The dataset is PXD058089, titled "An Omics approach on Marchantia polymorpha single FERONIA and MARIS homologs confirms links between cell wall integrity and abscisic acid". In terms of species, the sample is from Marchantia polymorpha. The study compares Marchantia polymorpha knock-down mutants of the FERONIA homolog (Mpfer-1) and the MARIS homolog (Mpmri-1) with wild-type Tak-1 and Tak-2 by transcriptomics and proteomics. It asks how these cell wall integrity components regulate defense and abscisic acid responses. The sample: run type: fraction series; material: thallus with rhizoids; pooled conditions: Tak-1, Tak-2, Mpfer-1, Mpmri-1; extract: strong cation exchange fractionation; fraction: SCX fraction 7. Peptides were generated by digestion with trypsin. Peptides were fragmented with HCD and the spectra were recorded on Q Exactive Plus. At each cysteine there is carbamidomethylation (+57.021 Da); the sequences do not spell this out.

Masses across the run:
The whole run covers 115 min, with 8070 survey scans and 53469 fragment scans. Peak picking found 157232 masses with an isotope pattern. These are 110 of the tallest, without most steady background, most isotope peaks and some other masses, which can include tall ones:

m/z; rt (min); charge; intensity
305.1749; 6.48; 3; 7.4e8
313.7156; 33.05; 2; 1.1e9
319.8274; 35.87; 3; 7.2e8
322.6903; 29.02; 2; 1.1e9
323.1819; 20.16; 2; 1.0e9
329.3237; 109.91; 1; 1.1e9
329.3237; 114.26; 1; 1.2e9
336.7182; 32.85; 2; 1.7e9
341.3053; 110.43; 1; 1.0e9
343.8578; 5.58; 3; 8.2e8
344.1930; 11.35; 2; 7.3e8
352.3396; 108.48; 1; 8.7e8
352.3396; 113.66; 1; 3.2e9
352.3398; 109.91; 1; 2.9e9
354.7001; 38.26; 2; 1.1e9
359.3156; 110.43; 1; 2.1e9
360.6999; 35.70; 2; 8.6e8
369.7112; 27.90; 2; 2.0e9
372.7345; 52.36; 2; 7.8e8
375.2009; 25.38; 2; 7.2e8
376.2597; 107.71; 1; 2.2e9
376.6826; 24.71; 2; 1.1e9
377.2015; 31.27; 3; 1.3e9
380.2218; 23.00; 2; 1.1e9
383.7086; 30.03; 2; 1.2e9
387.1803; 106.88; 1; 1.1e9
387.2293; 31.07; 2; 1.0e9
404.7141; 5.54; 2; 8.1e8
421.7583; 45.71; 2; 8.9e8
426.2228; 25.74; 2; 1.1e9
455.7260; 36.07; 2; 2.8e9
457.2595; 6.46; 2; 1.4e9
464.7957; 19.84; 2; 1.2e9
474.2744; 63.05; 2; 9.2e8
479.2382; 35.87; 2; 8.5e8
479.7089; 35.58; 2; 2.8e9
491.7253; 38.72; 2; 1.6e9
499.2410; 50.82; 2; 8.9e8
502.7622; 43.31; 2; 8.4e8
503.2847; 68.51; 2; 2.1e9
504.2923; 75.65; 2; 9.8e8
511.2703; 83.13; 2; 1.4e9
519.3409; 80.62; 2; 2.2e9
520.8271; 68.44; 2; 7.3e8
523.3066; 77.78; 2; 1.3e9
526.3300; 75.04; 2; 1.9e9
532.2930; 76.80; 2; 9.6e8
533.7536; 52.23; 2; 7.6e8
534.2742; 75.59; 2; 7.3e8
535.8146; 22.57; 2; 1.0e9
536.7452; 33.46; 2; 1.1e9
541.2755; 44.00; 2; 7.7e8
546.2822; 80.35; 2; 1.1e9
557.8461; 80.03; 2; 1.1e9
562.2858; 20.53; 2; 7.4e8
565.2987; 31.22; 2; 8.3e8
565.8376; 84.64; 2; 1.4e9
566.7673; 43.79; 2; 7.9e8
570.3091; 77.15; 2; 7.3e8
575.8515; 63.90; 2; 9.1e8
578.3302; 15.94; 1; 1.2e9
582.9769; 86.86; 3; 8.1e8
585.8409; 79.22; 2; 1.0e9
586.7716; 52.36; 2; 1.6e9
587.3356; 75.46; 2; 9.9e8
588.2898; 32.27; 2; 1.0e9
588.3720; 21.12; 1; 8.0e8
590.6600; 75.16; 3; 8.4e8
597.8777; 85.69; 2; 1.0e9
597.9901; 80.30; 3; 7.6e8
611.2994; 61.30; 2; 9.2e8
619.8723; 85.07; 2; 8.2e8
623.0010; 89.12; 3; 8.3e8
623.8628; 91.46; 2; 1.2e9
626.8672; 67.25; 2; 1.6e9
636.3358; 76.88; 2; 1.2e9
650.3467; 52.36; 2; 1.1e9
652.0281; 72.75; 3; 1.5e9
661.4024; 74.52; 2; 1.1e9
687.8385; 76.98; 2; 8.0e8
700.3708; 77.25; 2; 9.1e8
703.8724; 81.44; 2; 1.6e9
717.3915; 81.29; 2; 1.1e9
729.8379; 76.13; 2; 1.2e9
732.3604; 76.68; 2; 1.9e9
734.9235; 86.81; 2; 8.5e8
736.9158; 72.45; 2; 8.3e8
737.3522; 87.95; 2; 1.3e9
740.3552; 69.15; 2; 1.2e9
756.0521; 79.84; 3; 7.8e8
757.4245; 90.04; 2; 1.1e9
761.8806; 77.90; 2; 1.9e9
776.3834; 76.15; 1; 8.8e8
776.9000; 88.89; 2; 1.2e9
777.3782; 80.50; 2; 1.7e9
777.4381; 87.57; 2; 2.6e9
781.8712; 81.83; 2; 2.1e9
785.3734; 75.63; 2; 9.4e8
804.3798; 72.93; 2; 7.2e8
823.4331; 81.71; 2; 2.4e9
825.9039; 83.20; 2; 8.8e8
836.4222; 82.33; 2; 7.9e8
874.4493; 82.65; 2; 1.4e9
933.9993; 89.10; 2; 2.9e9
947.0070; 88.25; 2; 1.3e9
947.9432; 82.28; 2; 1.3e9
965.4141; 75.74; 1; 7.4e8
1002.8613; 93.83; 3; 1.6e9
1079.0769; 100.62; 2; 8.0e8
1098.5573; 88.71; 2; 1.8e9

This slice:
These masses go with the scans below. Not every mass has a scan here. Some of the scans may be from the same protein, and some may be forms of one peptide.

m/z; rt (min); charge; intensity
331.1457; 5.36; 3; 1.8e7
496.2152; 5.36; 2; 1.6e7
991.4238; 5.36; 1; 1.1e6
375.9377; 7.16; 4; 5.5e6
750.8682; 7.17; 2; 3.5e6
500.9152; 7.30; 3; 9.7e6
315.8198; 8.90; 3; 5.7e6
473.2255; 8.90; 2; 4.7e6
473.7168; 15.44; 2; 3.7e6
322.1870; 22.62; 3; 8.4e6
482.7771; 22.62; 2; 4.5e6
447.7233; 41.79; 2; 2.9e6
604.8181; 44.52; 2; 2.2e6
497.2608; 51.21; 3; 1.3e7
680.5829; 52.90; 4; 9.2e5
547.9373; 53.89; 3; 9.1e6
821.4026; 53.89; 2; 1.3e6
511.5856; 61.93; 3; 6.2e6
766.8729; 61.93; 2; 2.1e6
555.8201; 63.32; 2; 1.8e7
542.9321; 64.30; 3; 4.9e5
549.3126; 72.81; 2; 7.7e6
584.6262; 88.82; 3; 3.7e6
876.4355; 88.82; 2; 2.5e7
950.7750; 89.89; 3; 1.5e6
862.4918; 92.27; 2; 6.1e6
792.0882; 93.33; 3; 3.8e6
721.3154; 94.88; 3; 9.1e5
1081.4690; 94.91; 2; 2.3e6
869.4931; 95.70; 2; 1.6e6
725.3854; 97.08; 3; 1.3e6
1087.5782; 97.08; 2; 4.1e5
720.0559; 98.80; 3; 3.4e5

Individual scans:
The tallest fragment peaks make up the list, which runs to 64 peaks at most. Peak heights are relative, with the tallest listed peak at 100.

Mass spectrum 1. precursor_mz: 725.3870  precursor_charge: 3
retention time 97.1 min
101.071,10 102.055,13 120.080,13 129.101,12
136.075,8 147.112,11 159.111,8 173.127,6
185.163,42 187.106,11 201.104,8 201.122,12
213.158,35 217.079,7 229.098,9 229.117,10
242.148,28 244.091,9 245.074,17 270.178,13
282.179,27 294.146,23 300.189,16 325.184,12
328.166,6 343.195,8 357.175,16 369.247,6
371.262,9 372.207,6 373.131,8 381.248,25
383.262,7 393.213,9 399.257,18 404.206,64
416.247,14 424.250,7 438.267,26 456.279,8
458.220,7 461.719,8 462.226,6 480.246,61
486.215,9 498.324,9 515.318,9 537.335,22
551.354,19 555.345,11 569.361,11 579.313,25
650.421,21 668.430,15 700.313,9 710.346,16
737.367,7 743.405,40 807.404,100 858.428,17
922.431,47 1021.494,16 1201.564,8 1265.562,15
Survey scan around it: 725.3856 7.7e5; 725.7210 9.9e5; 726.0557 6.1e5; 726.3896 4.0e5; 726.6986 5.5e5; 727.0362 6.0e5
Sequence: VLSVVGILQDEVDPMVSVM[+15.9949]K [almost certain]
Source protein: AAA+ ATPase domain-containing protein (AXG93_1952s1040, A0A176WL91)
Fragment assignments:
101.071 → Q immonium
102.055 → E immonium
129.101 → y(1)-H2O
147.112 → y(1)
159.111 → internal SV-CO
173.127 → internal LS-CO
185.163 → a(2)
187.106 → internal SV
201.104 → internal PM-CO
201.122 → internal LS
213.158 → b(2)
217.079 → internal DE-CO
229.098 → internal PM
229.117 → internal EV
242.148 → internal LQ
244.091 → internal QD
245.074 → internal DE
270.178 → internal VGI
282.179 → b(3)-H2O
294.146 → y(2)
300.189 → b(3)
328.166 → internal PMV
343.195 → internal SVVG
357.175 → internal LQD
369.247 → internal VVGI
371.262 → a(4)
372.207 → y(7)-CH4SO(2+)
373.131 → internal QDE
381.248 → b(4)-H2O
383.262 → internal VGIL
393.213 → y(3)
399.257 → b(4)
404.206 → y(7)(2+)
416.247 → y(4)-CH4SO
461.719 → y(8)(2+)
480.246 → y(4)
486.215 → internal LQDE
498.324 → b(5)
515.318 → y(5)-CH4SO
537.335 → b(6)-H2O
555.345 → b(6)
579.313 → y(5)
650.421 → b(7)-H2O
668.430 → b(7)
710.346 → y(6)
743.405 → y(7)-CH4SO
807.404 → y(7)
858.428 → y(8)-CH4SO
922.431 → y(8)
1021.494 → y(9)
1201.564 → y(11)-CH4SO
1265.562 → y(11)

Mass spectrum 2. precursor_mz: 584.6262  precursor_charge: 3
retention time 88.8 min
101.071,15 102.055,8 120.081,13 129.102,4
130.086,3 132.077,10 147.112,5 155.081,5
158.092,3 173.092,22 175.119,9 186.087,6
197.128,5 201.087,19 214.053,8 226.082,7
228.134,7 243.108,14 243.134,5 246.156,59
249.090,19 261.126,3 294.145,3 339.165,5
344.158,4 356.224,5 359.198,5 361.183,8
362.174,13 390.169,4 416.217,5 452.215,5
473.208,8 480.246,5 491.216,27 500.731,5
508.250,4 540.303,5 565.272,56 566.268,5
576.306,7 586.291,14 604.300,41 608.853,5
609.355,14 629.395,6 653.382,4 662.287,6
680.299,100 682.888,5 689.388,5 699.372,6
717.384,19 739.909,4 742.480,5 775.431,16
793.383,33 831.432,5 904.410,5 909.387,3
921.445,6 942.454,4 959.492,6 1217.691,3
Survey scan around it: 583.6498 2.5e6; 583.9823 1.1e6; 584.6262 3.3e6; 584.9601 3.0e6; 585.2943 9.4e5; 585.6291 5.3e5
Sequence: TM[+15.9949]LELLNQLDGFDAR [almost certain]
Source protein: AAA+ ATPase domain-containing protein (AXG93_1952s1040, A0A176WL91)
Fragment assignments:
101.071 → Q immonium
102.055 → E immonium
120.081 → F immonium
158.092 → y(1)-NH3
175.119 → y(1)
228.134 → internal LN
243.108 → internal NQ
243.134 → internal LE
246.156 → y(2)
249.090 → b(2)
261.126 → internal M[+15.9949]L
361.183 → y(3)
362.174 → b(3)
390.169 → internal M[+15.9949]LE
452.215 → y(8)-H2O(2+)
473.208 → b(4)-H2O
491.216 → b(4)
508.250 → y(4)
540.303 → b(5)-CH4SO
565.272 → y(5)
576.306 → a(5)
586.291 → b(5)-H2O
604.300 → b(5)
653.382 → b(6)-CH4SO
662.287 → y(6)-H2O
680.299 → y(6)
689.388 → a(6)
699.372 → b(6)-H2O
717.384 → b(6)
793.383 → y(7)
831.432 → b(7)
904.410 → y(8)-NH3
921.445 → y(8)
942.454 → b(8)-NH3
959.492 → b(8)

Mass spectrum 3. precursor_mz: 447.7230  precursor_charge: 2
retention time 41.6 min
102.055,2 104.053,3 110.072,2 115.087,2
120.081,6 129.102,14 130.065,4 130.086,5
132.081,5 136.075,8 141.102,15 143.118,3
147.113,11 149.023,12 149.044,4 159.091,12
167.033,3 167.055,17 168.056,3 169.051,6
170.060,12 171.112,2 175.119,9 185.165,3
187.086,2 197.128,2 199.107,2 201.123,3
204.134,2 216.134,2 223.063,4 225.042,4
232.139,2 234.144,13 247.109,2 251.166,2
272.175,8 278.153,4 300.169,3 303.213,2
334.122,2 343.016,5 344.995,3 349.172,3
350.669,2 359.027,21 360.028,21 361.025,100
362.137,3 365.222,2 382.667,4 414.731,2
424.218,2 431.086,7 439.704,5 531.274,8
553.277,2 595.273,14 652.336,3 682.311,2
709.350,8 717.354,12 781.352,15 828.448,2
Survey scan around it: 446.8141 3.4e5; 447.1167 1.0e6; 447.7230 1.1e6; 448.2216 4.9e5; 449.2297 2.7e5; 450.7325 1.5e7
Sequence: IWM[+15.9949]VDSK [almost certain]
Source protein: Malic enzyme (Mp_3g23500, A0AAF6B403)
Fragment assignments:
104.053 → M immonium
129.102 → y(1)-H2O
130.086 → y(1)-NH3
147.113 → y(1)
159.091 → W immonium
216.134 → y(2)-H2O
234.144 → y(2)
272.175 → a(2)
300.169 → b(2)
349.172 → y(3)
382.667 → y(6)-NH3(2+)
531.274 → y(5)-CH4SO
595.273 → y(5)
717.354 → y(6)-CH4SO
781.352 → y(6)

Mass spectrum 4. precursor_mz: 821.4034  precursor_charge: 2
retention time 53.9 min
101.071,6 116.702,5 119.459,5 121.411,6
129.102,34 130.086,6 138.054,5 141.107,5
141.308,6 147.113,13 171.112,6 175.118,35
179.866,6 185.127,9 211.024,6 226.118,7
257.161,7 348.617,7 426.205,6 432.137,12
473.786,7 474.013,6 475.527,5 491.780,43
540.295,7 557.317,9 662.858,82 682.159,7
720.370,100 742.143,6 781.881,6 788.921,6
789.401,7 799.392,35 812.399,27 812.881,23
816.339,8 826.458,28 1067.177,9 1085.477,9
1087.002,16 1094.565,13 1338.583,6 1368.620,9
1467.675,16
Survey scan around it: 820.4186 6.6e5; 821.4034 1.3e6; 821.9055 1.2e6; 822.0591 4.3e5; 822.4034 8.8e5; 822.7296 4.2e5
Sequence: SDDNVERPATPWVR [almost certain]
Source protein: Malic enzyme (Mp_3g23500, A0AAF6B403)
Fragment assignments:
175.118 → y(1)
257.161 → y(2)-NH3
432.137 → b(4)
491.780 → y(8)(2+)
540.295 → y(4)-NH3
557.317 → y(4)
662.858 → y(11)(2+)
720.370 → y(12)(2+)
812.399 → precursor-H2O(2+)
812.881 → precursor-NH3(2+)
816.339 → b(7)
826.458 → y(7)
1085.477 → b(10)
1094.565 → y(9)-NH3
1368.620 → b(12)
1467.675 → b(13)

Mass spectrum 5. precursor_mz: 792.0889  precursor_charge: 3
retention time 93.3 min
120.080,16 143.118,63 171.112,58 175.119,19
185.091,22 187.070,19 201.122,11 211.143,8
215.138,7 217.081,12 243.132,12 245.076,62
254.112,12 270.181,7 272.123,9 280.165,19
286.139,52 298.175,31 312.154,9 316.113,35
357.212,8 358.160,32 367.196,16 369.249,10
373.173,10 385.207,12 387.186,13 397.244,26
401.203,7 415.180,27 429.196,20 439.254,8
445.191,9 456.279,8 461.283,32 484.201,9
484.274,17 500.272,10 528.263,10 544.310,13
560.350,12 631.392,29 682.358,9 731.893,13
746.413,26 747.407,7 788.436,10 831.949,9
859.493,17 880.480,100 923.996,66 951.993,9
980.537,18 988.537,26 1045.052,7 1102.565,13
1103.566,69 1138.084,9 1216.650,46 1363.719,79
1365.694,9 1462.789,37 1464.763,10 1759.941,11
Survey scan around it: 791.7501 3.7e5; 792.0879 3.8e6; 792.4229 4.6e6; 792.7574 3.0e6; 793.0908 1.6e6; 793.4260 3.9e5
Sequence: VADELSPSIVFIDEIDAVGTKR [almost certain]
Source protein: AAA+ ATPase domain-containing protein (AXG93_1952s1040, A0A176WL91)
Fragment assignments:
120.080 → F immonium
143.118 → a(2)
171.112 → b(2)
175.119 → y(1)
185.091 → internal SP
187.070 → internal AD
201.122 → internal LS
215.138 → internal EL-CO
217.081 → internal DE-CO
243.132 → internal EL
245.076 → internal DE
254.112 → internal SPS-H2O
272.123 → internal SPS
280.165 → internal LSP-H2O
286.139 → b(3)
298.175 → internal LSP
316.113 → internal ADE
358.160 → internal DEL
385.207 → internal LSPS
387.186 → a(4)
397.244 → internal PSIV
415.180 → b(4)
429.196 → internal ADEL
445.191 → internal DELS
461.283 → y(4)
500.272 → a(5)
528.263 → b(5)
544.310 → internal PSIVF
560.350 → y(5)
631.392 → y(6)
682.358 → y(12)(2+)
731.893 → y(13)(2+)
746.413 → y(7)
788.436 → y(14)(2+)
831.949 → y(15)(2+)
859.493 → y(8)
880.480 → y(16)(2+)
923.996 → y(17)(2+)
980.537 → y(18)(2+)
988.537 → y(9)
1045.052 → y(19)(2+)
1102.565 → y(20)(2+)
1103.566 → y(10)
1138.084 → y(21)(2+)
1216.650 → y(11)
1363.719 → y(12)
1462.789 → y(13)
1759.941 → y(16)

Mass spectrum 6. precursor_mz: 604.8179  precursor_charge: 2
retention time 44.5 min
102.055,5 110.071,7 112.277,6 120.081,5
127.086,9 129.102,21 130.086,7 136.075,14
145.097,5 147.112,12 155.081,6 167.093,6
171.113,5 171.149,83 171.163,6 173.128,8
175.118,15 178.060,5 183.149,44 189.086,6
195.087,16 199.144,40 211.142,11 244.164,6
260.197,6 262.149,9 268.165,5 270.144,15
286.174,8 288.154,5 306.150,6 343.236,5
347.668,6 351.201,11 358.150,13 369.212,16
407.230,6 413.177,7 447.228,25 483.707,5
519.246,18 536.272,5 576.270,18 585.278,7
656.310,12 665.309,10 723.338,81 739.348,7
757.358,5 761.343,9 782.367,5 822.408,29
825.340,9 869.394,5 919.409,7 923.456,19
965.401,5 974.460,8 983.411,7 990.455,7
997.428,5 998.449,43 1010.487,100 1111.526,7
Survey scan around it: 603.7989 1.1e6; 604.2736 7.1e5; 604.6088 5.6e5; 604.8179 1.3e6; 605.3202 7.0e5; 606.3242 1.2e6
Sequence: VVSTVFEGQSR [almost certain]
Source protein: Myb/SANT-like DNA-binding domain-containing protein (AXG93_2145s1310, A0A176W032)
Fragment assignments:
102.055 → E immonium
120.081 → F immonium
171.149 → a(2)
175.118 → y(1)
189.086 → internal ST
199.144 → b(2)
262.149 → y(2)
268.165 → b(3)-H2O
270.144 → internal VST-H2O
286.174 → b(3)
288.154 → internal VST
369.212 → b(4)-H2O
447.228 → y(4)
576.270 → y(5)
723.338 → y(6)
822.408 → y(7)
923.456 → y(8)
1010.487 → y(9)
Probable co-eluting peptide: GHYLNATAGTCEEM[+15.9949]LK (3+, m/z 604.27): y(1) 147.112, b(2) 195.087, y(2) 260.197, b(3) 358.150, y(3) 407.230, y(4) 536.272, b(5) 585.278, b(6) 656.310, b(7) 757.358, y(6) 825.340, y(8) 983.411

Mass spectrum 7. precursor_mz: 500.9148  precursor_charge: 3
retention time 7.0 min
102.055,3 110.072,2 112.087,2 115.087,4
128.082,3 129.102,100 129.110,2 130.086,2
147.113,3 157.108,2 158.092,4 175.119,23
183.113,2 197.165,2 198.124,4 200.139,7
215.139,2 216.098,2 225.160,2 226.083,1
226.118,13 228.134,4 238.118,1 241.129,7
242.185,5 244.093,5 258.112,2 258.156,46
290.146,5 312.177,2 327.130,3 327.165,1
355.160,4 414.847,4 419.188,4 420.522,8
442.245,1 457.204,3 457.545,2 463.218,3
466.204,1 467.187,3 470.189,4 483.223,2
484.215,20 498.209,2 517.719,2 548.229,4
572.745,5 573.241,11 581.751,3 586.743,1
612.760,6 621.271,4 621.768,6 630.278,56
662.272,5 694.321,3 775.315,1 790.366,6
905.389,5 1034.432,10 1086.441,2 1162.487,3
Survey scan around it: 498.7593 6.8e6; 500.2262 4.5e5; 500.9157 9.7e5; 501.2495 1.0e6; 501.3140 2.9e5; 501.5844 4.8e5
Sequence: LKPQEDKNEEDR [almost certain]
Source protein: AAA+ ATPase domain-containing protein (AXG93_1952s1040, A0A176WL91)
Fragment assignments:
102.055 → E immonium
112.087 → R-NH3 immonium
157.108 → y(1)-H2O
158.092 → y(1)-NH3
175.119 → y(1)
225.160 → b(2)-NH3
242.185 → b(2)
290.146 → y(2)
355.160 → internal PQE
419.188 → y(3)
420.522 → y(10)(3+)
463.218 → y(11)(3+)
470.189 → internal PQED
517.719 → y(8)(2+)
548.229 → y(4)
572.745 → y(9)-H2O(2+)
573.241 → y(9)-NH3(2+)
581.751 → y(9)(2+)
621.271 → y(10)-H2O(2+)
621.768 → y(10)-NH3(2+)
630.278 → y(10)(2+)
662.272 → y(5)
694.321 → y(11)(2+)
790.366 → y(6)
905.389 → y(7)
1034.432 → y(8)
1162.487 → y(9)

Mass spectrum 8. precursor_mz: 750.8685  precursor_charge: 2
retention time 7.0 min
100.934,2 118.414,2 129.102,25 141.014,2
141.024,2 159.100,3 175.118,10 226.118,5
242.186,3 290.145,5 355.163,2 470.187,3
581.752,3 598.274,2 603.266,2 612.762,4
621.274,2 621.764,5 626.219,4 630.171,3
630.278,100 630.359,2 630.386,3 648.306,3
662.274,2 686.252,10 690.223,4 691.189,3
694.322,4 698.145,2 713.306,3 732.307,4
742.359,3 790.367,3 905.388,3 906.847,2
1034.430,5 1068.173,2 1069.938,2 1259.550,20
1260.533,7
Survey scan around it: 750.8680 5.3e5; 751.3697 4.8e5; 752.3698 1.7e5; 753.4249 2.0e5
Same neutral mass as scan 7, at another charge and at about the same time. The peaks in common include scan 7's y(2), y(5), y(6), y(7), y(8), y(9)(2+), y(10)(2+) and y(11)(2+).
Sequence: LKPQEDKNEEDR [almost certain]
Source protein: AAA+ ATPase domain-containing protein (AXG93_1952s1040, A0A176WL91)
Fragment assignments:
175.118 → y(1)
226.118 → internal PQ
242.186 → b(2)
290.145 → y(2)
355.163 → internal PQE
470.187 → internal PQED
581.752 → y(9)(2+)
621.274 → y(10)-H2O(2+)
621.764 → y(10)-NH3(2+)
630.278 → y(10)(2+)
662.274 → y(5)
694.322 → y(11)(2+)
742.359 → precursor-NH3(2+)
790.367 → y(6)
905.388 → y(7)
1034.430 → y(8)
1259.550 → y(10)

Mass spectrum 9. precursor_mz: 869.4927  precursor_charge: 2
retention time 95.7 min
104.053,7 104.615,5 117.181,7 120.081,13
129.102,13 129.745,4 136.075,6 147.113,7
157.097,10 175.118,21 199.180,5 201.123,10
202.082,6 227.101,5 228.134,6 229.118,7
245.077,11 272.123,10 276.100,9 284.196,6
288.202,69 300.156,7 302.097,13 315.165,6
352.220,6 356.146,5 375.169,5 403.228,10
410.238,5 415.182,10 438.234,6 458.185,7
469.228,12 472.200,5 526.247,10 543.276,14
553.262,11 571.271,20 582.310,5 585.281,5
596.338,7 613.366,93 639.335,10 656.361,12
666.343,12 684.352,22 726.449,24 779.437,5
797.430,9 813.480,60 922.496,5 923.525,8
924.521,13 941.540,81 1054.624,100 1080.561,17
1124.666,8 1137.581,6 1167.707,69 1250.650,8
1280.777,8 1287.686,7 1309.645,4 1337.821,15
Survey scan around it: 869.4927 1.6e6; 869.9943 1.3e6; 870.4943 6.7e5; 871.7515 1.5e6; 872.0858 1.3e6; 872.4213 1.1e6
Sequence: GVDEGLLLQSLPLDLR [almost certain]
Source protein: Cyclic nucleotide-binding domain-containing protein (Mp_6g01920, A0AAF6BMK5)
Fragment assignments:
129.102 → a(2)
157.097 → b(2)
175.118 → y(1)
201.123 → internal SL
229.118 → internal LD
245.077 → internal DE
272.123 → b(3)
284.196 → internal GLL
288.202 → y(2)
300.156 → internal EGL
302.097 → internal DEG
403.228 → y(3)
415.182 → internal DEGL
458.185 → b(5)
543.276 → a(6)
553.262 → b(6)-H2O
571.271 → b(6)
596.338 → y(5)-NH3
613.366 → y(5)
656.361 → a(7)
666.343 → b(7)-H2O
684.352 → b(7)
726.449 → y(6)
813.480 → y(7)
923.525 → y(8)-H2O
924.521 → y(8)-NH3
941.540 → y(8)
1054.624 → y(9)
1167.707 → y(10)
1337.821 → y(12)

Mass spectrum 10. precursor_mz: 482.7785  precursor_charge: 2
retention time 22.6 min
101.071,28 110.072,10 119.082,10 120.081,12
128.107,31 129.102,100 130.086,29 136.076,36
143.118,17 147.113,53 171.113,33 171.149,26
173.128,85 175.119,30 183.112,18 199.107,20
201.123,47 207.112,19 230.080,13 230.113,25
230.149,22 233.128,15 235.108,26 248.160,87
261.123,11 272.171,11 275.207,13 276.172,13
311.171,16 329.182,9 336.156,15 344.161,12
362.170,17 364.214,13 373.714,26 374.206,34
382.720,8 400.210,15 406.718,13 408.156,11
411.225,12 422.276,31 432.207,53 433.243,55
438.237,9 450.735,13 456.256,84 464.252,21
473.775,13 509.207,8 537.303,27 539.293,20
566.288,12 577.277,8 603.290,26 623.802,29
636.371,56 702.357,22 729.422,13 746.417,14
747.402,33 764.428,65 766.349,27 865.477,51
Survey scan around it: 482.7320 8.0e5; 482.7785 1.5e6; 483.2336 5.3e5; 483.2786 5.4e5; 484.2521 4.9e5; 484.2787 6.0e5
Sequence: VTQVDFKK [almost certain]
Source protein: AAA+ ATPase domain-containing protein (AXG93_1952s1040, A0A176WL91)
Fragment assignments:
101.071 → Q immonium
120.081 → F immonium
129.102 → y(1)-H2O
130.086 → y(1)-NH3
147.113 → y(1)
173.128 → a(2)
183.112 → b(2)-H2O
201.123 → b(2)
230.113 → internal TQ
275.207 → y(2)
276.172 → internal FK
311.171 → b(3)-H2O
329.182 → b(3)
362.170 → internal VDF
373.714 → y(6)-H2O(2+)
374.206 → y(6)-NH3(2+)
382.720 → y(6)(2+)
411.225 → b(4)-NH3
422.276 → y(3)
433.243 → y(7)(2+)
473.775 → precursor-H2O(2+)
537.303 → y(4)
636.371 → y(5)
746.417 → y(6)-H2O
747.402 → y(6)-NH3
764.428 → y(6)
865.477 → y(7)

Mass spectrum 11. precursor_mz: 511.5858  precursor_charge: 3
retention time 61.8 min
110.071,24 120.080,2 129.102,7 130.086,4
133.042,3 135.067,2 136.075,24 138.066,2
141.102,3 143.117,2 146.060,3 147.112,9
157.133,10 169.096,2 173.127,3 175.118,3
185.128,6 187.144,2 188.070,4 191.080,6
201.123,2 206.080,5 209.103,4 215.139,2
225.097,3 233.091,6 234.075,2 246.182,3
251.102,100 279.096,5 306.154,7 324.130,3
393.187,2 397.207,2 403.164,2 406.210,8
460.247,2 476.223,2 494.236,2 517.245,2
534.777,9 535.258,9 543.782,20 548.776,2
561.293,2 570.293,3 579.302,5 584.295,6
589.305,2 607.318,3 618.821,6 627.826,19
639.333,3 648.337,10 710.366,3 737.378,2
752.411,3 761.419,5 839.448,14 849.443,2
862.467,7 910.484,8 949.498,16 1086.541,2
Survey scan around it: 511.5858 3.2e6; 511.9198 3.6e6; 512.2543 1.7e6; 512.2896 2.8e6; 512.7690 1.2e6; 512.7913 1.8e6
Sequence: DYPAHSTLLECVK [almost certain]
Source protein: Malic enzyme (Mp_3g23500, A0AAF6B403)
Fragment assignments:
110.071 → H immonium
129.102 → y(1)-H2O
130.086 → y(1)-NH3
133.042 → C(cam) immonium
136.075 → Y immonium
141.102 → internal PA-CO
147.112 → y(1)
169.096 → internal PA
187.144 → internal TL-CO
209.103 → internal AH
215.139 → internal TL
225.097 → internal HS
246.182 → y(2)
251.102 → a(2)
279.096 → b(2)
306.154 → internal PAH
393.187 → internal PAHS
403.164 → internal LEC
406.210 → y(3)
494.236 → internal PAHST
517.245 → y(4)-H2O
534.777 → y(9)-H2O(2+)
535.258 → y(4)
543.782 → y(9)(2+)
570.293 → y(10)-H2O(2+)
579.302 → y(10)(2+)
607.318 → internal PAHSTL
618.821 → y(11)-H2O(2+)
627.826 → y(11)(2+)
648.337 → y(5)
761.419 → y(6)
862.467 → y(7)
949.498 → y(8)

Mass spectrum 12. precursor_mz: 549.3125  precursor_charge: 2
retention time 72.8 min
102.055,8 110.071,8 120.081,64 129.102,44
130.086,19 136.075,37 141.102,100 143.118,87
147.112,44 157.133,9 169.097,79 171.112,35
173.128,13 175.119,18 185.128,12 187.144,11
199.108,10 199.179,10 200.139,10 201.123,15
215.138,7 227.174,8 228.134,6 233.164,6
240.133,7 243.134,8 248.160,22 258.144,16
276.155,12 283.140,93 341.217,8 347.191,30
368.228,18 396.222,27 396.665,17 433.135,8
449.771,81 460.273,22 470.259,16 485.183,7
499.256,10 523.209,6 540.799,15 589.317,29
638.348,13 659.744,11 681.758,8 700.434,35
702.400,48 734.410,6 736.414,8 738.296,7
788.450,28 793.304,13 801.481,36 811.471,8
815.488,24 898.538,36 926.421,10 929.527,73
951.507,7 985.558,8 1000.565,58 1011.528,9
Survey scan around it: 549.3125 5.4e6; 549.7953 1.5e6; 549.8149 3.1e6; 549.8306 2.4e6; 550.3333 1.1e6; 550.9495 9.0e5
Sequence: PANLLEIAEK [almost certain]
Source protein: Malic enzyme (Mp_3g23500, A0AAF6B403)
Fragment assignments:
102.055 → E immonium
129.102 → y(1)-H2O
130.086 → y(1)-NH3
141.102 → a(2)
147.112 → y(1)
157.133 → internal IA-CO
169.097 → b(2)
185.128 → internal IA
199.179 → internal LL-CO
200.139 → internal NL-CO
215.138 → internal LE-CO
227.174 → internal LL
228.134 → internal NL
243.134 → internal LE
258.144 → y(2)-H2O
276.155 → y(2)
283.140 → b(3)
341.217 → internal NLL
347.191 → y(3)
368.228 → a(4)
396.222 → b(4)
460.273 → y(4)
470.259 → internal NLLE
540.799 → precursor-NH3(2+)
589.317 → y(5)
638.348 → b(6)
702.400 → y(6)
734.410 → b(7)-NH3
815.488 → y(7)
929.527 → y(8)
951.507 → b(9)
1000.565 → y(9)

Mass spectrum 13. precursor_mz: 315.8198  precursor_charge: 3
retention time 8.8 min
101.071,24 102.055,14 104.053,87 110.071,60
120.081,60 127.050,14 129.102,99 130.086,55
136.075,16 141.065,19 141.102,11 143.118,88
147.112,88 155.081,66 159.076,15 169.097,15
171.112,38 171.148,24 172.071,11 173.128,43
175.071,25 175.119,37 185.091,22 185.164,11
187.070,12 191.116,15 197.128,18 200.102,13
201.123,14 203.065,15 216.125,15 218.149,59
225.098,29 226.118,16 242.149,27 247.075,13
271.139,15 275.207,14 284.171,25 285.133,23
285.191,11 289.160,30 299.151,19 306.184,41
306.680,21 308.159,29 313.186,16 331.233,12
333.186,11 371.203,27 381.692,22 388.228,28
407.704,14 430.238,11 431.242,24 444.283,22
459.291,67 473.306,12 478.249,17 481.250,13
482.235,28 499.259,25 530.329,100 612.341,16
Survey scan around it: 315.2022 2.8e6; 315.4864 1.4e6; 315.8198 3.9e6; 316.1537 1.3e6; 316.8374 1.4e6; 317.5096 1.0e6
Sequence: MDSLQSHK [almost certain]
Source protein: Malic enzyme (Mp_3g23500, A0AAF6B403)
Fragment assignments:
101.071 → Q immonium
104.053 → M immonium
110.071 → H immonium
129.102 → y(1)-H2O
130.086 → y(1)-NH3
147.112 → y(1)
247.075 → b(2)
284.171 → y(2)
306.680 → y(5)(2+)
371.203 → y(3)
407.704 → y(7)(2+)
481.250 → y(4)-H2O
482.235 → y(4)-NH3
499.259 → y(4)
612.341 → y(5)

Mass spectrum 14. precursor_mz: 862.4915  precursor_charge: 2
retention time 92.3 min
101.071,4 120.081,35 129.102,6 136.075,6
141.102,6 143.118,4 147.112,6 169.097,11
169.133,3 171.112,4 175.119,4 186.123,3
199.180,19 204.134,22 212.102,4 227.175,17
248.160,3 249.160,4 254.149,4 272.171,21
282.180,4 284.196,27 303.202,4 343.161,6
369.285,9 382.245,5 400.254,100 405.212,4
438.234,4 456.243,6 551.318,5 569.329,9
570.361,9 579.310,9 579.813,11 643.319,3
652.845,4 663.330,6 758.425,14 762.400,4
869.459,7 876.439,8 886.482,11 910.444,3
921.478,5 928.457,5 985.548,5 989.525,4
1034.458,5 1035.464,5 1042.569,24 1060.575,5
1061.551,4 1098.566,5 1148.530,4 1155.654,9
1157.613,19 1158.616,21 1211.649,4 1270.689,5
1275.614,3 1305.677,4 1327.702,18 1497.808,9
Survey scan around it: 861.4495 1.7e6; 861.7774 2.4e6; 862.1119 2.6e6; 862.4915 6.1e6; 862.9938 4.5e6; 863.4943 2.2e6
Sequence: ILGLGDLGVQGMGIPVGK [almost certain]
Source protein: Malic enzyme (Mp_3g23500, A0AAF6B403)
Fragment assignments:
101.071 → Q immonium
129.102 → y(1)-H2O
143.118 → internal LG-CO
147.112 → y(1)
171.112 → internal LG
186.123 → y(2)-H2O
199.180 → a(2)
204.134 → y(2)
227.175 → b(2)
254.149 → internal PVG
284.196 → b(3)
303.202 → y(3)
343.161 → internal GLGD
382.245 → y(4)-H2O
400.254 → y(4)
551.318 → b(6)-H2O
569.329 → b(6)
570.361 → y(6)
758.425 → y(8)
869.459 → y(9)-NH3
886.482 → y(9)
985.548 → y(10)
1042.569 → y(11)
1155.654 → y(12)
1211.649 → b(13)
1270.689 → y(13)
1327.702 → y(14)
1497.808 → y(16)

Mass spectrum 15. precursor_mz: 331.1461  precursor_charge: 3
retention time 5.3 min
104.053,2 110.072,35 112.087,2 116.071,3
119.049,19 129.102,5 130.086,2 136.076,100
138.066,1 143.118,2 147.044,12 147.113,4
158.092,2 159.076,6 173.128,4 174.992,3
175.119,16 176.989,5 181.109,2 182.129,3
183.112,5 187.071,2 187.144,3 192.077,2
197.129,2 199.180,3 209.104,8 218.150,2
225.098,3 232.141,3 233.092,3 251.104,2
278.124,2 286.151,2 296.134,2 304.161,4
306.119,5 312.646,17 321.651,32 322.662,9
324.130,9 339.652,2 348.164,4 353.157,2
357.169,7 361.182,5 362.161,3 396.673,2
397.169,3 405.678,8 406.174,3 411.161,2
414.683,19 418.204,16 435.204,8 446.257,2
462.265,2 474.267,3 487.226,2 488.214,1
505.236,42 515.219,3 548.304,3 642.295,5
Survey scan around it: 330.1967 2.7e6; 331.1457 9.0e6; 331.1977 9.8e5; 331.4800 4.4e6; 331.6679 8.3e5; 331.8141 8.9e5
Sequence: YDAHSGGER [almost certain]
Source protein: AAA+ ATPase domain-containing protein (AXG93_1952s1040, A0A176WL91)
Fragment assignments:
110.072 → H immonium
112.087 → R-NH3 immonium
136.076 → Y immonium
158.092 → y(1)-NH3
159.076 → internal DA-CO
175.119 → y(1)
181.109 → internal AH-CO
187.071 → internal DA
209.104 → internal AH
225.098 → internal HS
251.104 → a(2)
278.124 → internal AHS-H2O
286.151 → y(2)-H2O
296.134 → internal AHS
304.161 → y(2)
312.646 → y(6)-H2O(2+)
321.651 → y(6)(2+)
324.130 → internal DAH
348.164 → y(7)-H2O(2+)
353.157 → internal AHSG
357.169 → y(7)(2+)
361.182 → y(3)
405.678 → y(8)-H2O(2+)
406.174 → y(8)-NH3(2+)
411.161 → internal DAHS
414.683 → y(8)(2+)
418.204 → y(4)
487.226 → y(5)-H2O
488.214 → y(5)-NH3
505.236 → y(5)
642.295 → y(6)

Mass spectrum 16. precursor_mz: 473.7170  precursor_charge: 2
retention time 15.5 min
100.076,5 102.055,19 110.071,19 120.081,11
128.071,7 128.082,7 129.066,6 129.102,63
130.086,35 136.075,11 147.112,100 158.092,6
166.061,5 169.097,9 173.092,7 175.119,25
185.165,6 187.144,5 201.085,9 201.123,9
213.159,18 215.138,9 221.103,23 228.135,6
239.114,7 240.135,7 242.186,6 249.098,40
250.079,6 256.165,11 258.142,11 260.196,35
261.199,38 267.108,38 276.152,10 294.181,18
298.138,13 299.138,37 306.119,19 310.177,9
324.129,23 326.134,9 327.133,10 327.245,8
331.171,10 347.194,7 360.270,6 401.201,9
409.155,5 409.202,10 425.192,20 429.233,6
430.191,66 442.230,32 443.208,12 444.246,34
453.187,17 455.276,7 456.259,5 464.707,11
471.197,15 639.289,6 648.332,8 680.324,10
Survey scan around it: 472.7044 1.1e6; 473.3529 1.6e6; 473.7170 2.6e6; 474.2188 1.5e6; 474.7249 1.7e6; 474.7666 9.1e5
Sequence: unassigned

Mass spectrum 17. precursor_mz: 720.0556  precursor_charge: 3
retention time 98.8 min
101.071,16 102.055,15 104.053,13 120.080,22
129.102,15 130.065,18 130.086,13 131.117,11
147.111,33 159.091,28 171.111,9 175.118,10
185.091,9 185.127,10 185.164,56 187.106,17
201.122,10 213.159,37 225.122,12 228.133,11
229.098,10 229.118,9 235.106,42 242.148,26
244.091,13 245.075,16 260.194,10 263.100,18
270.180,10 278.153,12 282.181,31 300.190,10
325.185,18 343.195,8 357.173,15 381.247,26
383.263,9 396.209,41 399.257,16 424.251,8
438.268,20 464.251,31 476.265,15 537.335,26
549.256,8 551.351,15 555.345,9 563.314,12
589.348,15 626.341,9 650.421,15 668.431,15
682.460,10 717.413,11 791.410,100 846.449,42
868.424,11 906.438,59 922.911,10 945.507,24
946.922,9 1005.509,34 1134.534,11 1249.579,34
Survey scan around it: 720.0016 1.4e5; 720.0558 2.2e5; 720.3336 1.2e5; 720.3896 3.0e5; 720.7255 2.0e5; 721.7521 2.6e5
Against scan 1, the neutral mass is about 15.99 Da lighter. The peaks in common include that scan's b(2), b(3), b(4), b(6), b(7) and y(1). Moved by the same mass, divided by the ion's charge: that scan's y(2) to 278.153, y(4) to 464.251, y(5) to 563.314, y(7) to 791.410, y(7)(2+) to 396.209.
Sequence: VLSVVGILQDEVDPMVSVMK [almost certain]
Source protein: AAA+ ATPase domain-containing protein (AXG93_1952s1040, A0A176WL91)
Fragment assignments:
101.071 → Q immonium
102.055 → E immonium
104.053 → M immonium
129.102 → y(1)-H2O
130.086 → y(1)-NH3
147.111 → y(1)
171.111 → internal GI
185.164 → a(2)
187.106 → internal SV
201.122 → internal LS
213.159 → b(2)
229.098 → internal PM
229.118 → internal EV
242.148 → internal LQ
244.091 → internal QD
245.075 → internal DE
270.180 → internal VGI
278.153 → y(2)
282.181 → b(3)-H2O
300.190 → b(3)
343.195 → internal SVVG
357.173 → internal LQD
381.247 → b(4)-H2O
383.263 → internal VGIL
396.209 → y(7)(2+)
399.257 → b(4)
464.251 → y(4)
537.335 → b(6)-H2O
555.345 → b(6)
563.314 → y(5)
650.421 → b(7)-H2O
668.431 → b(7)
791.410 → y(7)
906.438 → y(8)
1005.509 → y(9)
1134.534 → y(10)
1249.579 → y(11)

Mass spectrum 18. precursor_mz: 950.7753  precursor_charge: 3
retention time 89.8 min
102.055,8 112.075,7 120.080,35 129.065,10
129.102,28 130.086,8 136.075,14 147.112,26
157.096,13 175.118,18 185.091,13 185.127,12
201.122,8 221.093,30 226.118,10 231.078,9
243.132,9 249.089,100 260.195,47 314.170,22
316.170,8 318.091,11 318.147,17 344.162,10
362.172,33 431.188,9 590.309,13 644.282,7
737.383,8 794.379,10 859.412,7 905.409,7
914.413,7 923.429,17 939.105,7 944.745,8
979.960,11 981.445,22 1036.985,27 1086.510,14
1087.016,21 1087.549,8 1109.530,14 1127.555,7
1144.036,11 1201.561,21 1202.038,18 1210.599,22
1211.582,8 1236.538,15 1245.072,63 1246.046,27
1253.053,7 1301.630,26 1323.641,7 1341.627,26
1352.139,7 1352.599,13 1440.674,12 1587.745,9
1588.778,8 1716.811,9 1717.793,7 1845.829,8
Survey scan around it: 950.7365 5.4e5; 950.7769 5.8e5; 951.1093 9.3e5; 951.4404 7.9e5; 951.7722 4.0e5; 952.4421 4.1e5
Sequence: M[+15.9949]TLSDDVNLEEFVMTKDEFSGADIK [almost certain]
Source protein: AAA+ ATPase domain-containing protein (AXG93_1952s1040, A0A176WL91)
Fragment assignments:
102.055 → E immonium
120.080 → F immonium
129.065 → internal GA
129.102 → y(1)-H2O
130.086 → y(1)-NH3
147.112 → y(1)
185.091 → b(2)-CH4SO
201.122 → internal LS
221.093 → a(2)
231.078 → b(2)-H2O
243.132 → internal LE
249.089 → b(2)
260.195 → y(2)
318.091 → internal SDD
344.162 → b(3)-H2O
362.172 → b(3)
431.188 → b(4)-H2O
590.309 → y(6)
737.383 → y(7)
794.379 → y(14)(2+)
914.413 → y(16)-H2O(2+)
923.429 → y(16)(2+)
944.745 → precursor-H2O(3+)
979.960 → y(17)(2+)
981.445 → y(9)
1036.985 → y(18)(2+)
1086.510 → y(19)(2+)
1087.016 → y(19)(2+) M+1
1109.530 → y(10)
1144.036 → y(20)(2+)
1201.561 → y(21)(2+)
1210.599 → y(11)
1236.538 → y(22)-NH3(2+)
1245.072 → y(22)(2+)
1301.630 → y(23)(2+)
1323.641 → y(12)-H2O
1341.627 → y(12)
1352.139 → y(24)(2+)
1352.599 → b(24)(2+)
1440.674 → y(13)
1587.745 → y(14)
1716.811 → y(15)
1845.829 → y(16)

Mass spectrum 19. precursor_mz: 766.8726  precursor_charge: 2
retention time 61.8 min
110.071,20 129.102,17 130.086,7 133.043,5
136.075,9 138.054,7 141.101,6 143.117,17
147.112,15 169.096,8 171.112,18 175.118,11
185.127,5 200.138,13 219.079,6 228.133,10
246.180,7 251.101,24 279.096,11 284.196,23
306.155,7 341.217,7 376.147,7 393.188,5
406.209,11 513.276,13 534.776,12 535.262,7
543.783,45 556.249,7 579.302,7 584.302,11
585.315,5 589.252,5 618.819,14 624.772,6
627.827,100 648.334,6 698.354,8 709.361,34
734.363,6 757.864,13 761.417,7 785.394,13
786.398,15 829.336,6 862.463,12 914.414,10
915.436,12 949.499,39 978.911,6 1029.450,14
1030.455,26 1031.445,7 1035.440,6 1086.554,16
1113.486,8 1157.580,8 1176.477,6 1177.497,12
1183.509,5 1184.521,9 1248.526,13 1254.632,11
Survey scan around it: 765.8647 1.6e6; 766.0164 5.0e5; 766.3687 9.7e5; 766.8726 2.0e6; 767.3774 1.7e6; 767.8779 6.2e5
Same neutral mass as scan 11, at another charge and at about the same time. Shared peaks include that scan's y(3), y(5), y(6), y(7), y(8), y(9)(2+), y(10)(2+) and y(11)(2+).
Sequence: DYPAHSTLLECVK [almost certain]
Source protein: Malic enzyme (Mp_3g23500, A0AAF6B403)
Fragment assignments:
110.071 → H immonium
129.102 → y(1)-H2O
130.086 → y(1)-NH3
133.043 → C(cam) immonium
136.075 → Y immonium
141.101 → internal PA-CO
147.112 → y(1)
169.096 → internal PA
246.180 → y(2)
251.101 → a(2)
279.096 → b(2)
306.155 → internal PAH
376.147 → b(3)
393.188 → internal PAHS
406.209 → y(3)
534.776 → y(9)-H2O(2+)
535.262 → y(9)-NH3(2+)
543.783 → y(9)(2+)
579.302 → y(10)(2+)
618.819 → y(11)-H2O(2+)
627.827 → y(11)(2+)
648.334 → y(5)
709.361 → y(12)(2+)
757.864 → precursor-H2O(2+)
761.417 → y(6)
862.463 → y(7)
949.499 → y(8)
1086.554 → y(9)
1157.580 → y(10)
1254.632 → y(11)

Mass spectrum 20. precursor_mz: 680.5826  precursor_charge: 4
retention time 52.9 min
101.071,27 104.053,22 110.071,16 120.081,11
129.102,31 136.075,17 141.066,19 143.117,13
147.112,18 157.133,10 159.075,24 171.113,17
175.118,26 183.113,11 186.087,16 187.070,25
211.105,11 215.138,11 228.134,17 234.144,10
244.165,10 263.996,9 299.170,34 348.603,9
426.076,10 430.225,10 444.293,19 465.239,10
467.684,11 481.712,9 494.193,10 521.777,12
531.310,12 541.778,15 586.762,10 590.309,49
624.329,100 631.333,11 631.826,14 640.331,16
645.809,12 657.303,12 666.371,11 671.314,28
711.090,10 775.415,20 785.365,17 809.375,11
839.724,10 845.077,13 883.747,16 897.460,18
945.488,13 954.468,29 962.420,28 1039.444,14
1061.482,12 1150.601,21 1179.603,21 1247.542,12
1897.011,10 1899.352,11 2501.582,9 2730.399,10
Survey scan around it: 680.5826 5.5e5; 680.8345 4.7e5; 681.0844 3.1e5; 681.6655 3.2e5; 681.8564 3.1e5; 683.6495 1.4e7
Sequence: ADANTTHEQAMGLVTPHASQGAPVTSK [highly likely]
Source protein: Uncharacterized protein (AXG93_1040s1100, A0A176VI24)
Fragment assignments:
101.071 → Q immonium
104.053 → M immonium
110.071 → H immonium
129.102 → y(1)-H2O
147.112 → y(1)
159.075 → a(2)
187.070 → b(2)
234.144 → y(2)
531.310 → y(5)
541.778 → y(11)(2+)
590.309 → y(12)(2+)
631.826 → y(13)-H2O(2+)
775.415 → y(16)(2+)
845.077 → y(25)(3+)
945.488 → y(10)
1039.444 → b(10)
1179.603 → y(12)

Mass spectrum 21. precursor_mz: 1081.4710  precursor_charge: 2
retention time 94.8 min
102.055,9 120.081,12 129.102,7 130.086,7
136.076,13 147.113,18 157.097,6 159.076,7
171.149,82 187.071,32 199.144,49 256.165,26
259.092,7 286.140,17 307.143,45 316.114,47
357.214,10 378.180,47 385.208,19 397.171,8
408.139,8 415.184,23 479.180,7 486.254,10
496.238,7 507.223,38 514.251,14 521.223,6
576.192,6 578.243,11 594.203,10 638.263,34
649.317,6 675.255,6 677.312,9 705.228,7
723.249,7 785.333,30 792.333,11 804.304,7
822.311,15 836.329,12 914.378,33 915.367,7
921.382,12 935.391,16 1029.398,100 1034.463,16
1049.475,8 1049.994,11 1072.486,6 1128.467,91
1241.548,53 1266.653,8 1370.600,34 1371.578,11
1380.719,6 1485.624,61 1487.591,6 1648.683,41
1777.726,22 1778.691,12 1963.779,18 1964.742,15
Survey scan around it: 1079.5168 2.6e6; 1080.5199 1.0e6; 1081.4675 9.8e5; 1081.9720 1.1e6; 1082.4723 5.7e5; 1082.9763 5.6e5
Sequence: VVGEEYDELVDEFMEACK [almost certain]
Source protein: Malic enzyme (Mp_3g23500, A0AAF6B403)
Fragment assignments:
102.055 → E immonium
120.081 → F immonium
129.102 → y(1)-H2O
130.086 → y(1)-NH3
136.076 → Y immonium
147.113 → y(1)
157.097 → internal VG
159.076 → internal GE-CO
171.149 → a(2)
187.071 → internal GE
199.144 → b(2)
256.165 → b(3)
259.092 → internal EE
286.140 → internal VGE
307.143 → y(2)
316.114 → internal GEE
357.214 → a(4)
378.180 → y(3)
385.208 → b(4)
408.139 → internal EYD
415.184 → internal VGEE
479.180 → internal GEEY
486.254 → a(5)
496.238 → b(5)-H2O
507.223 → y(4)
514.251 → b(5)
521.223 → internal YDEL
638.263 → y(5)
649.317 → a(6)
677.312 → b(6)
785.333 → y(6)
792.333 → b(7)
914.378 → y(7)
921.382 → b(8)
1029.398 → y(8)
1034.463 → b(9)
1128.467 → y(9)
1241.548 → y(10)
1370.600 → y(11)
1485.624 → y(12)
1648.683 → y(13)
1777.726 → y(14)
1963.779 → y(16)

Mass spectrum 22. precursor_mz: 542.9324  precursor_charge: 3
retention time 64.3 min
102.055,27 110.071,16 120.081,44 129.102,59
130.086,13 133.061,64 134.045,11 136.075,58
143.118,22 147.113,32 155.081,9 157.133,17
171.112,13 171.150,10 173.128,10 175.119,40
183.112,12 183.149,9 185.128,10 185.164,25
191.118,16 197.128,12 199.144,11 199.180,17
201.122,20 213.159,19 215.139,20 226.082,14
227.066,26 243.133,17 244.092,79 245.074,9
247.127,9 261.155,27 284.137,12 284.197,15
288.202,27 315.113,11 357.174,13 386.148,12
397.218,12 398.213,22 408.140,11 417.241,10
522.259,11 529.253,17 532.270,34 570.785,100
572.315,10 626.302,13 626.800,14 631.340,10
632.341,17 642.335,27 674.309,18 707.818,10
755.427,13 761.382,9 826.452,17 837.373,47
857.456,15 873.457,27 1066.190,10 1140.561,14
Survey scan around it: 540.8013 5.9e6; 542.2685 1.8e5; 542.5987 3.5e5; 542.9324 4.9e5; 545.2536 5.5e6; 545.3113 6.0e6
Sequence: DQLEPGCAILMHNK selected as M+1 [almost certain]
Source protein: AAA+ ATPase domain-containing protein (AXG93_1952s1040, A0A176WL91)
Fragment assignments:
102.055 → E immonium
110.071 → H immonium
129.102 → y(1)-H2O
130.086 → y(1)-NH3
147.113 → y(1)
226.082 → b(2)-H2O
227.066 → b(2)-NH3
244.092 → b(2)
261.155 → y(2)
315.113 → internal PGC
357.174 → b(3)
386.148 → internal PGCA
398.213 → y(3)
522.259 → y(9)(2+)
529.253 → y(4)
570.785 → y(10)(2+)
626.302 → y(11)-H2O(2+)
626.800 → y(11)-NH3(2+)
642.335 → y(5)
674.309 → b(12)-H2O(2+)
755.427 → y(6)
826.452 → y(7)
1140.561 → y(10)

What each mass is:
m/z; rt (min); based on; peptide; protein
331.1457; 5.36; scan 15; YDAHSGGER; AAA+ ATPase domain-containing protein (A0A176WL91)
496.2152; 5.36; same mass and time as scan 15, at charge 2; YDAHSGGER; AAA+ ATPase domain-containing protein (A0A176WL91)
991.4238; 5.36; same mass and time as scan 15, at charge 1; YDAHSGGER; AAA+ ATPase domain-containing protein (A0A176WL91)
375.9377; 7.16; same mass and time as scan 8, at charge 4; LKPQEDKNEEDR; AAA+ ATPase domain-containing protein (A0A176WL91)
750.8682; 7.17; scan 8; LKPQEDKNEEDR; AAA+ ATPase domain-containing protein (A0A176WL91)
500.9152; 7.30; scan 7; LKPQEDKNEEDR; AAA+ ATPase domain-containing protein (A0A176WL91)
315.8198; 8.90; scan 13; MDSLQSHK; Malic enzyme (A0AAF6B403)
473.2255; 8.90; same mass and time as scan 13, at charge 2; MDSLQSHK; Malic enzyme (A0AAF6B403)
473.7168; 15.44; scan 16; unlabelled; -
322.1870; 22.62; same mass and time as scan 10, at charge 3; VTQVDFKK; AAA+ ATPase domain-containing protein (A0A176WL91)
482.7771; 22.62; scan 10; VTQVDFKK; AAA+ ATPase domain-containing protein (A0A176WL91)
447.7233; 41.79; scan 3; IWM[+15.9949]VDSK; Malic enzyme (A0AAF6B403)
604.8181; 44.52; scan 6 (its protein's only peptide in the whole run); VVSTVFEGQSR; Myb/SANT-like DNA-binding domain-containing protein (A0A176W032) (rests on one peptide)
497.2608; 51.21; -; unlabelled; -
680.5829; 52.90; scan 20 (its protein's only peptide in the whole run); ADANTTHEQAMGLVTPHASQGAPVTSK; Uncharacterized protein (A0A176VI24) (rests on one peptide)
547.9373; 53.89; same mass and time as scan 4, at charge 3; SDDNVERPATPWVR; Malic enzyme (A0AAF6B403)
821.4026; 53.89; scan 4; SDDNVERPATPWVR; Malic enzyme (A0AAF6B403)
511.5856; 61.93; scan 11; DYPAHSTLLECVK; Malic enzyme (A0AAF6B403)
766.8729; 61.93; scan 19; DYPAHSTLLECVK; Malic enzyme (A0AAF6B403)
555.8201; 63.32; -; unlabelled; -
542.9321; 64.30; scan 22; DQLEPGCAILMHNK selected as M+1; AAA+ ATPase domain-containing protein (A0A176WL91)
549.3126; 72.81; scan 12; PANLLEIAEK; Malic enzyme (A0AAF6B403)
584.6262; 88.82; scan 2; TM[+15.9949]LELLNQLDGFDAR; AAA+ ATPase domain-containing protein (A0A176WL91)
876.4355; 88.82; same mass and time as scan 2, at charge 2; TM[+15.9949]LELLNQLDGFDAR; AAA+ ATPase domain-containing protein (A0A176WL91)
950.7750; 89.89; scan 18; M[+15.9949]TLSDDVNLEEFVMTKDEFSGADIK; AAA+ ATPase domain-containing protein (A0A176WL91)
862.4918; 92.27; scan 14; ILGLGDLGVQGMGIPVGK; Malic enzyme (A0AAF6B403)
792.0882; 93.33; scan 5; VADELSPSIVFIDEIDAVGTKR; AAA+ ATPase domain-containing protein (A0A176WL91)
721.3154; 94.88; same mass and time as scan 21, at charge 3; VVGEEYDELVDEFMEACK; Malic enzyme (A0AAF6B403)
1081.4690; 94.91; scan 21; VVGEEYDELVDEFMEACK; Malic enzyme (A0AAF6B403)
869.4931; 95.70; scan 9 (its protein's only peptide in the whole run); GVDEGLLLQSLPLDLR; Cyclic nucleotide-binding domain-containing protein (A0AAF6BMK5) (rests on one peptide)
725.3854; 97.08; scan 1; VLSVVGILQDEVDPMVSVM[+15.9949]K; AAA+ ATPase domain-containing protein (A0A176WL91)
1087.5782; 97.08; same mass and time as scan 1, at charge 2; VLSVVGILQDEVDPMVSVM[+15.9949]K; AAA+ ATPase domain-containing protein (A0A176WL91)
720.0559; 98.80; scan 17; VLSVVGILQDEVDPMVSVMK; AAA+ ATPase domain-containing protein (A0A176WL91)

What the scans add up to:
- Scans 1, 2, 5, 7, 8, 10, 15, 17, 18 and 22: 8 peptides of AAA+ ATPase domain-containing protein (AXG93_1952s1040, A0A176WL91). These scans cover residues 89-100, 146-179, 277-307, 312-326, 376-400 and 418-425 of its 444 residues.
- Scans 3, 4, 11, 12, 13, 14, 19 and 21: 7 peptides of Malic enzyme (Mp_3g23500, A0AAF6B403). These scans cover residues 54-67, 213-230, 273-290, 389-395, 403-410, 416-428 and 591-600 of its 611 residues.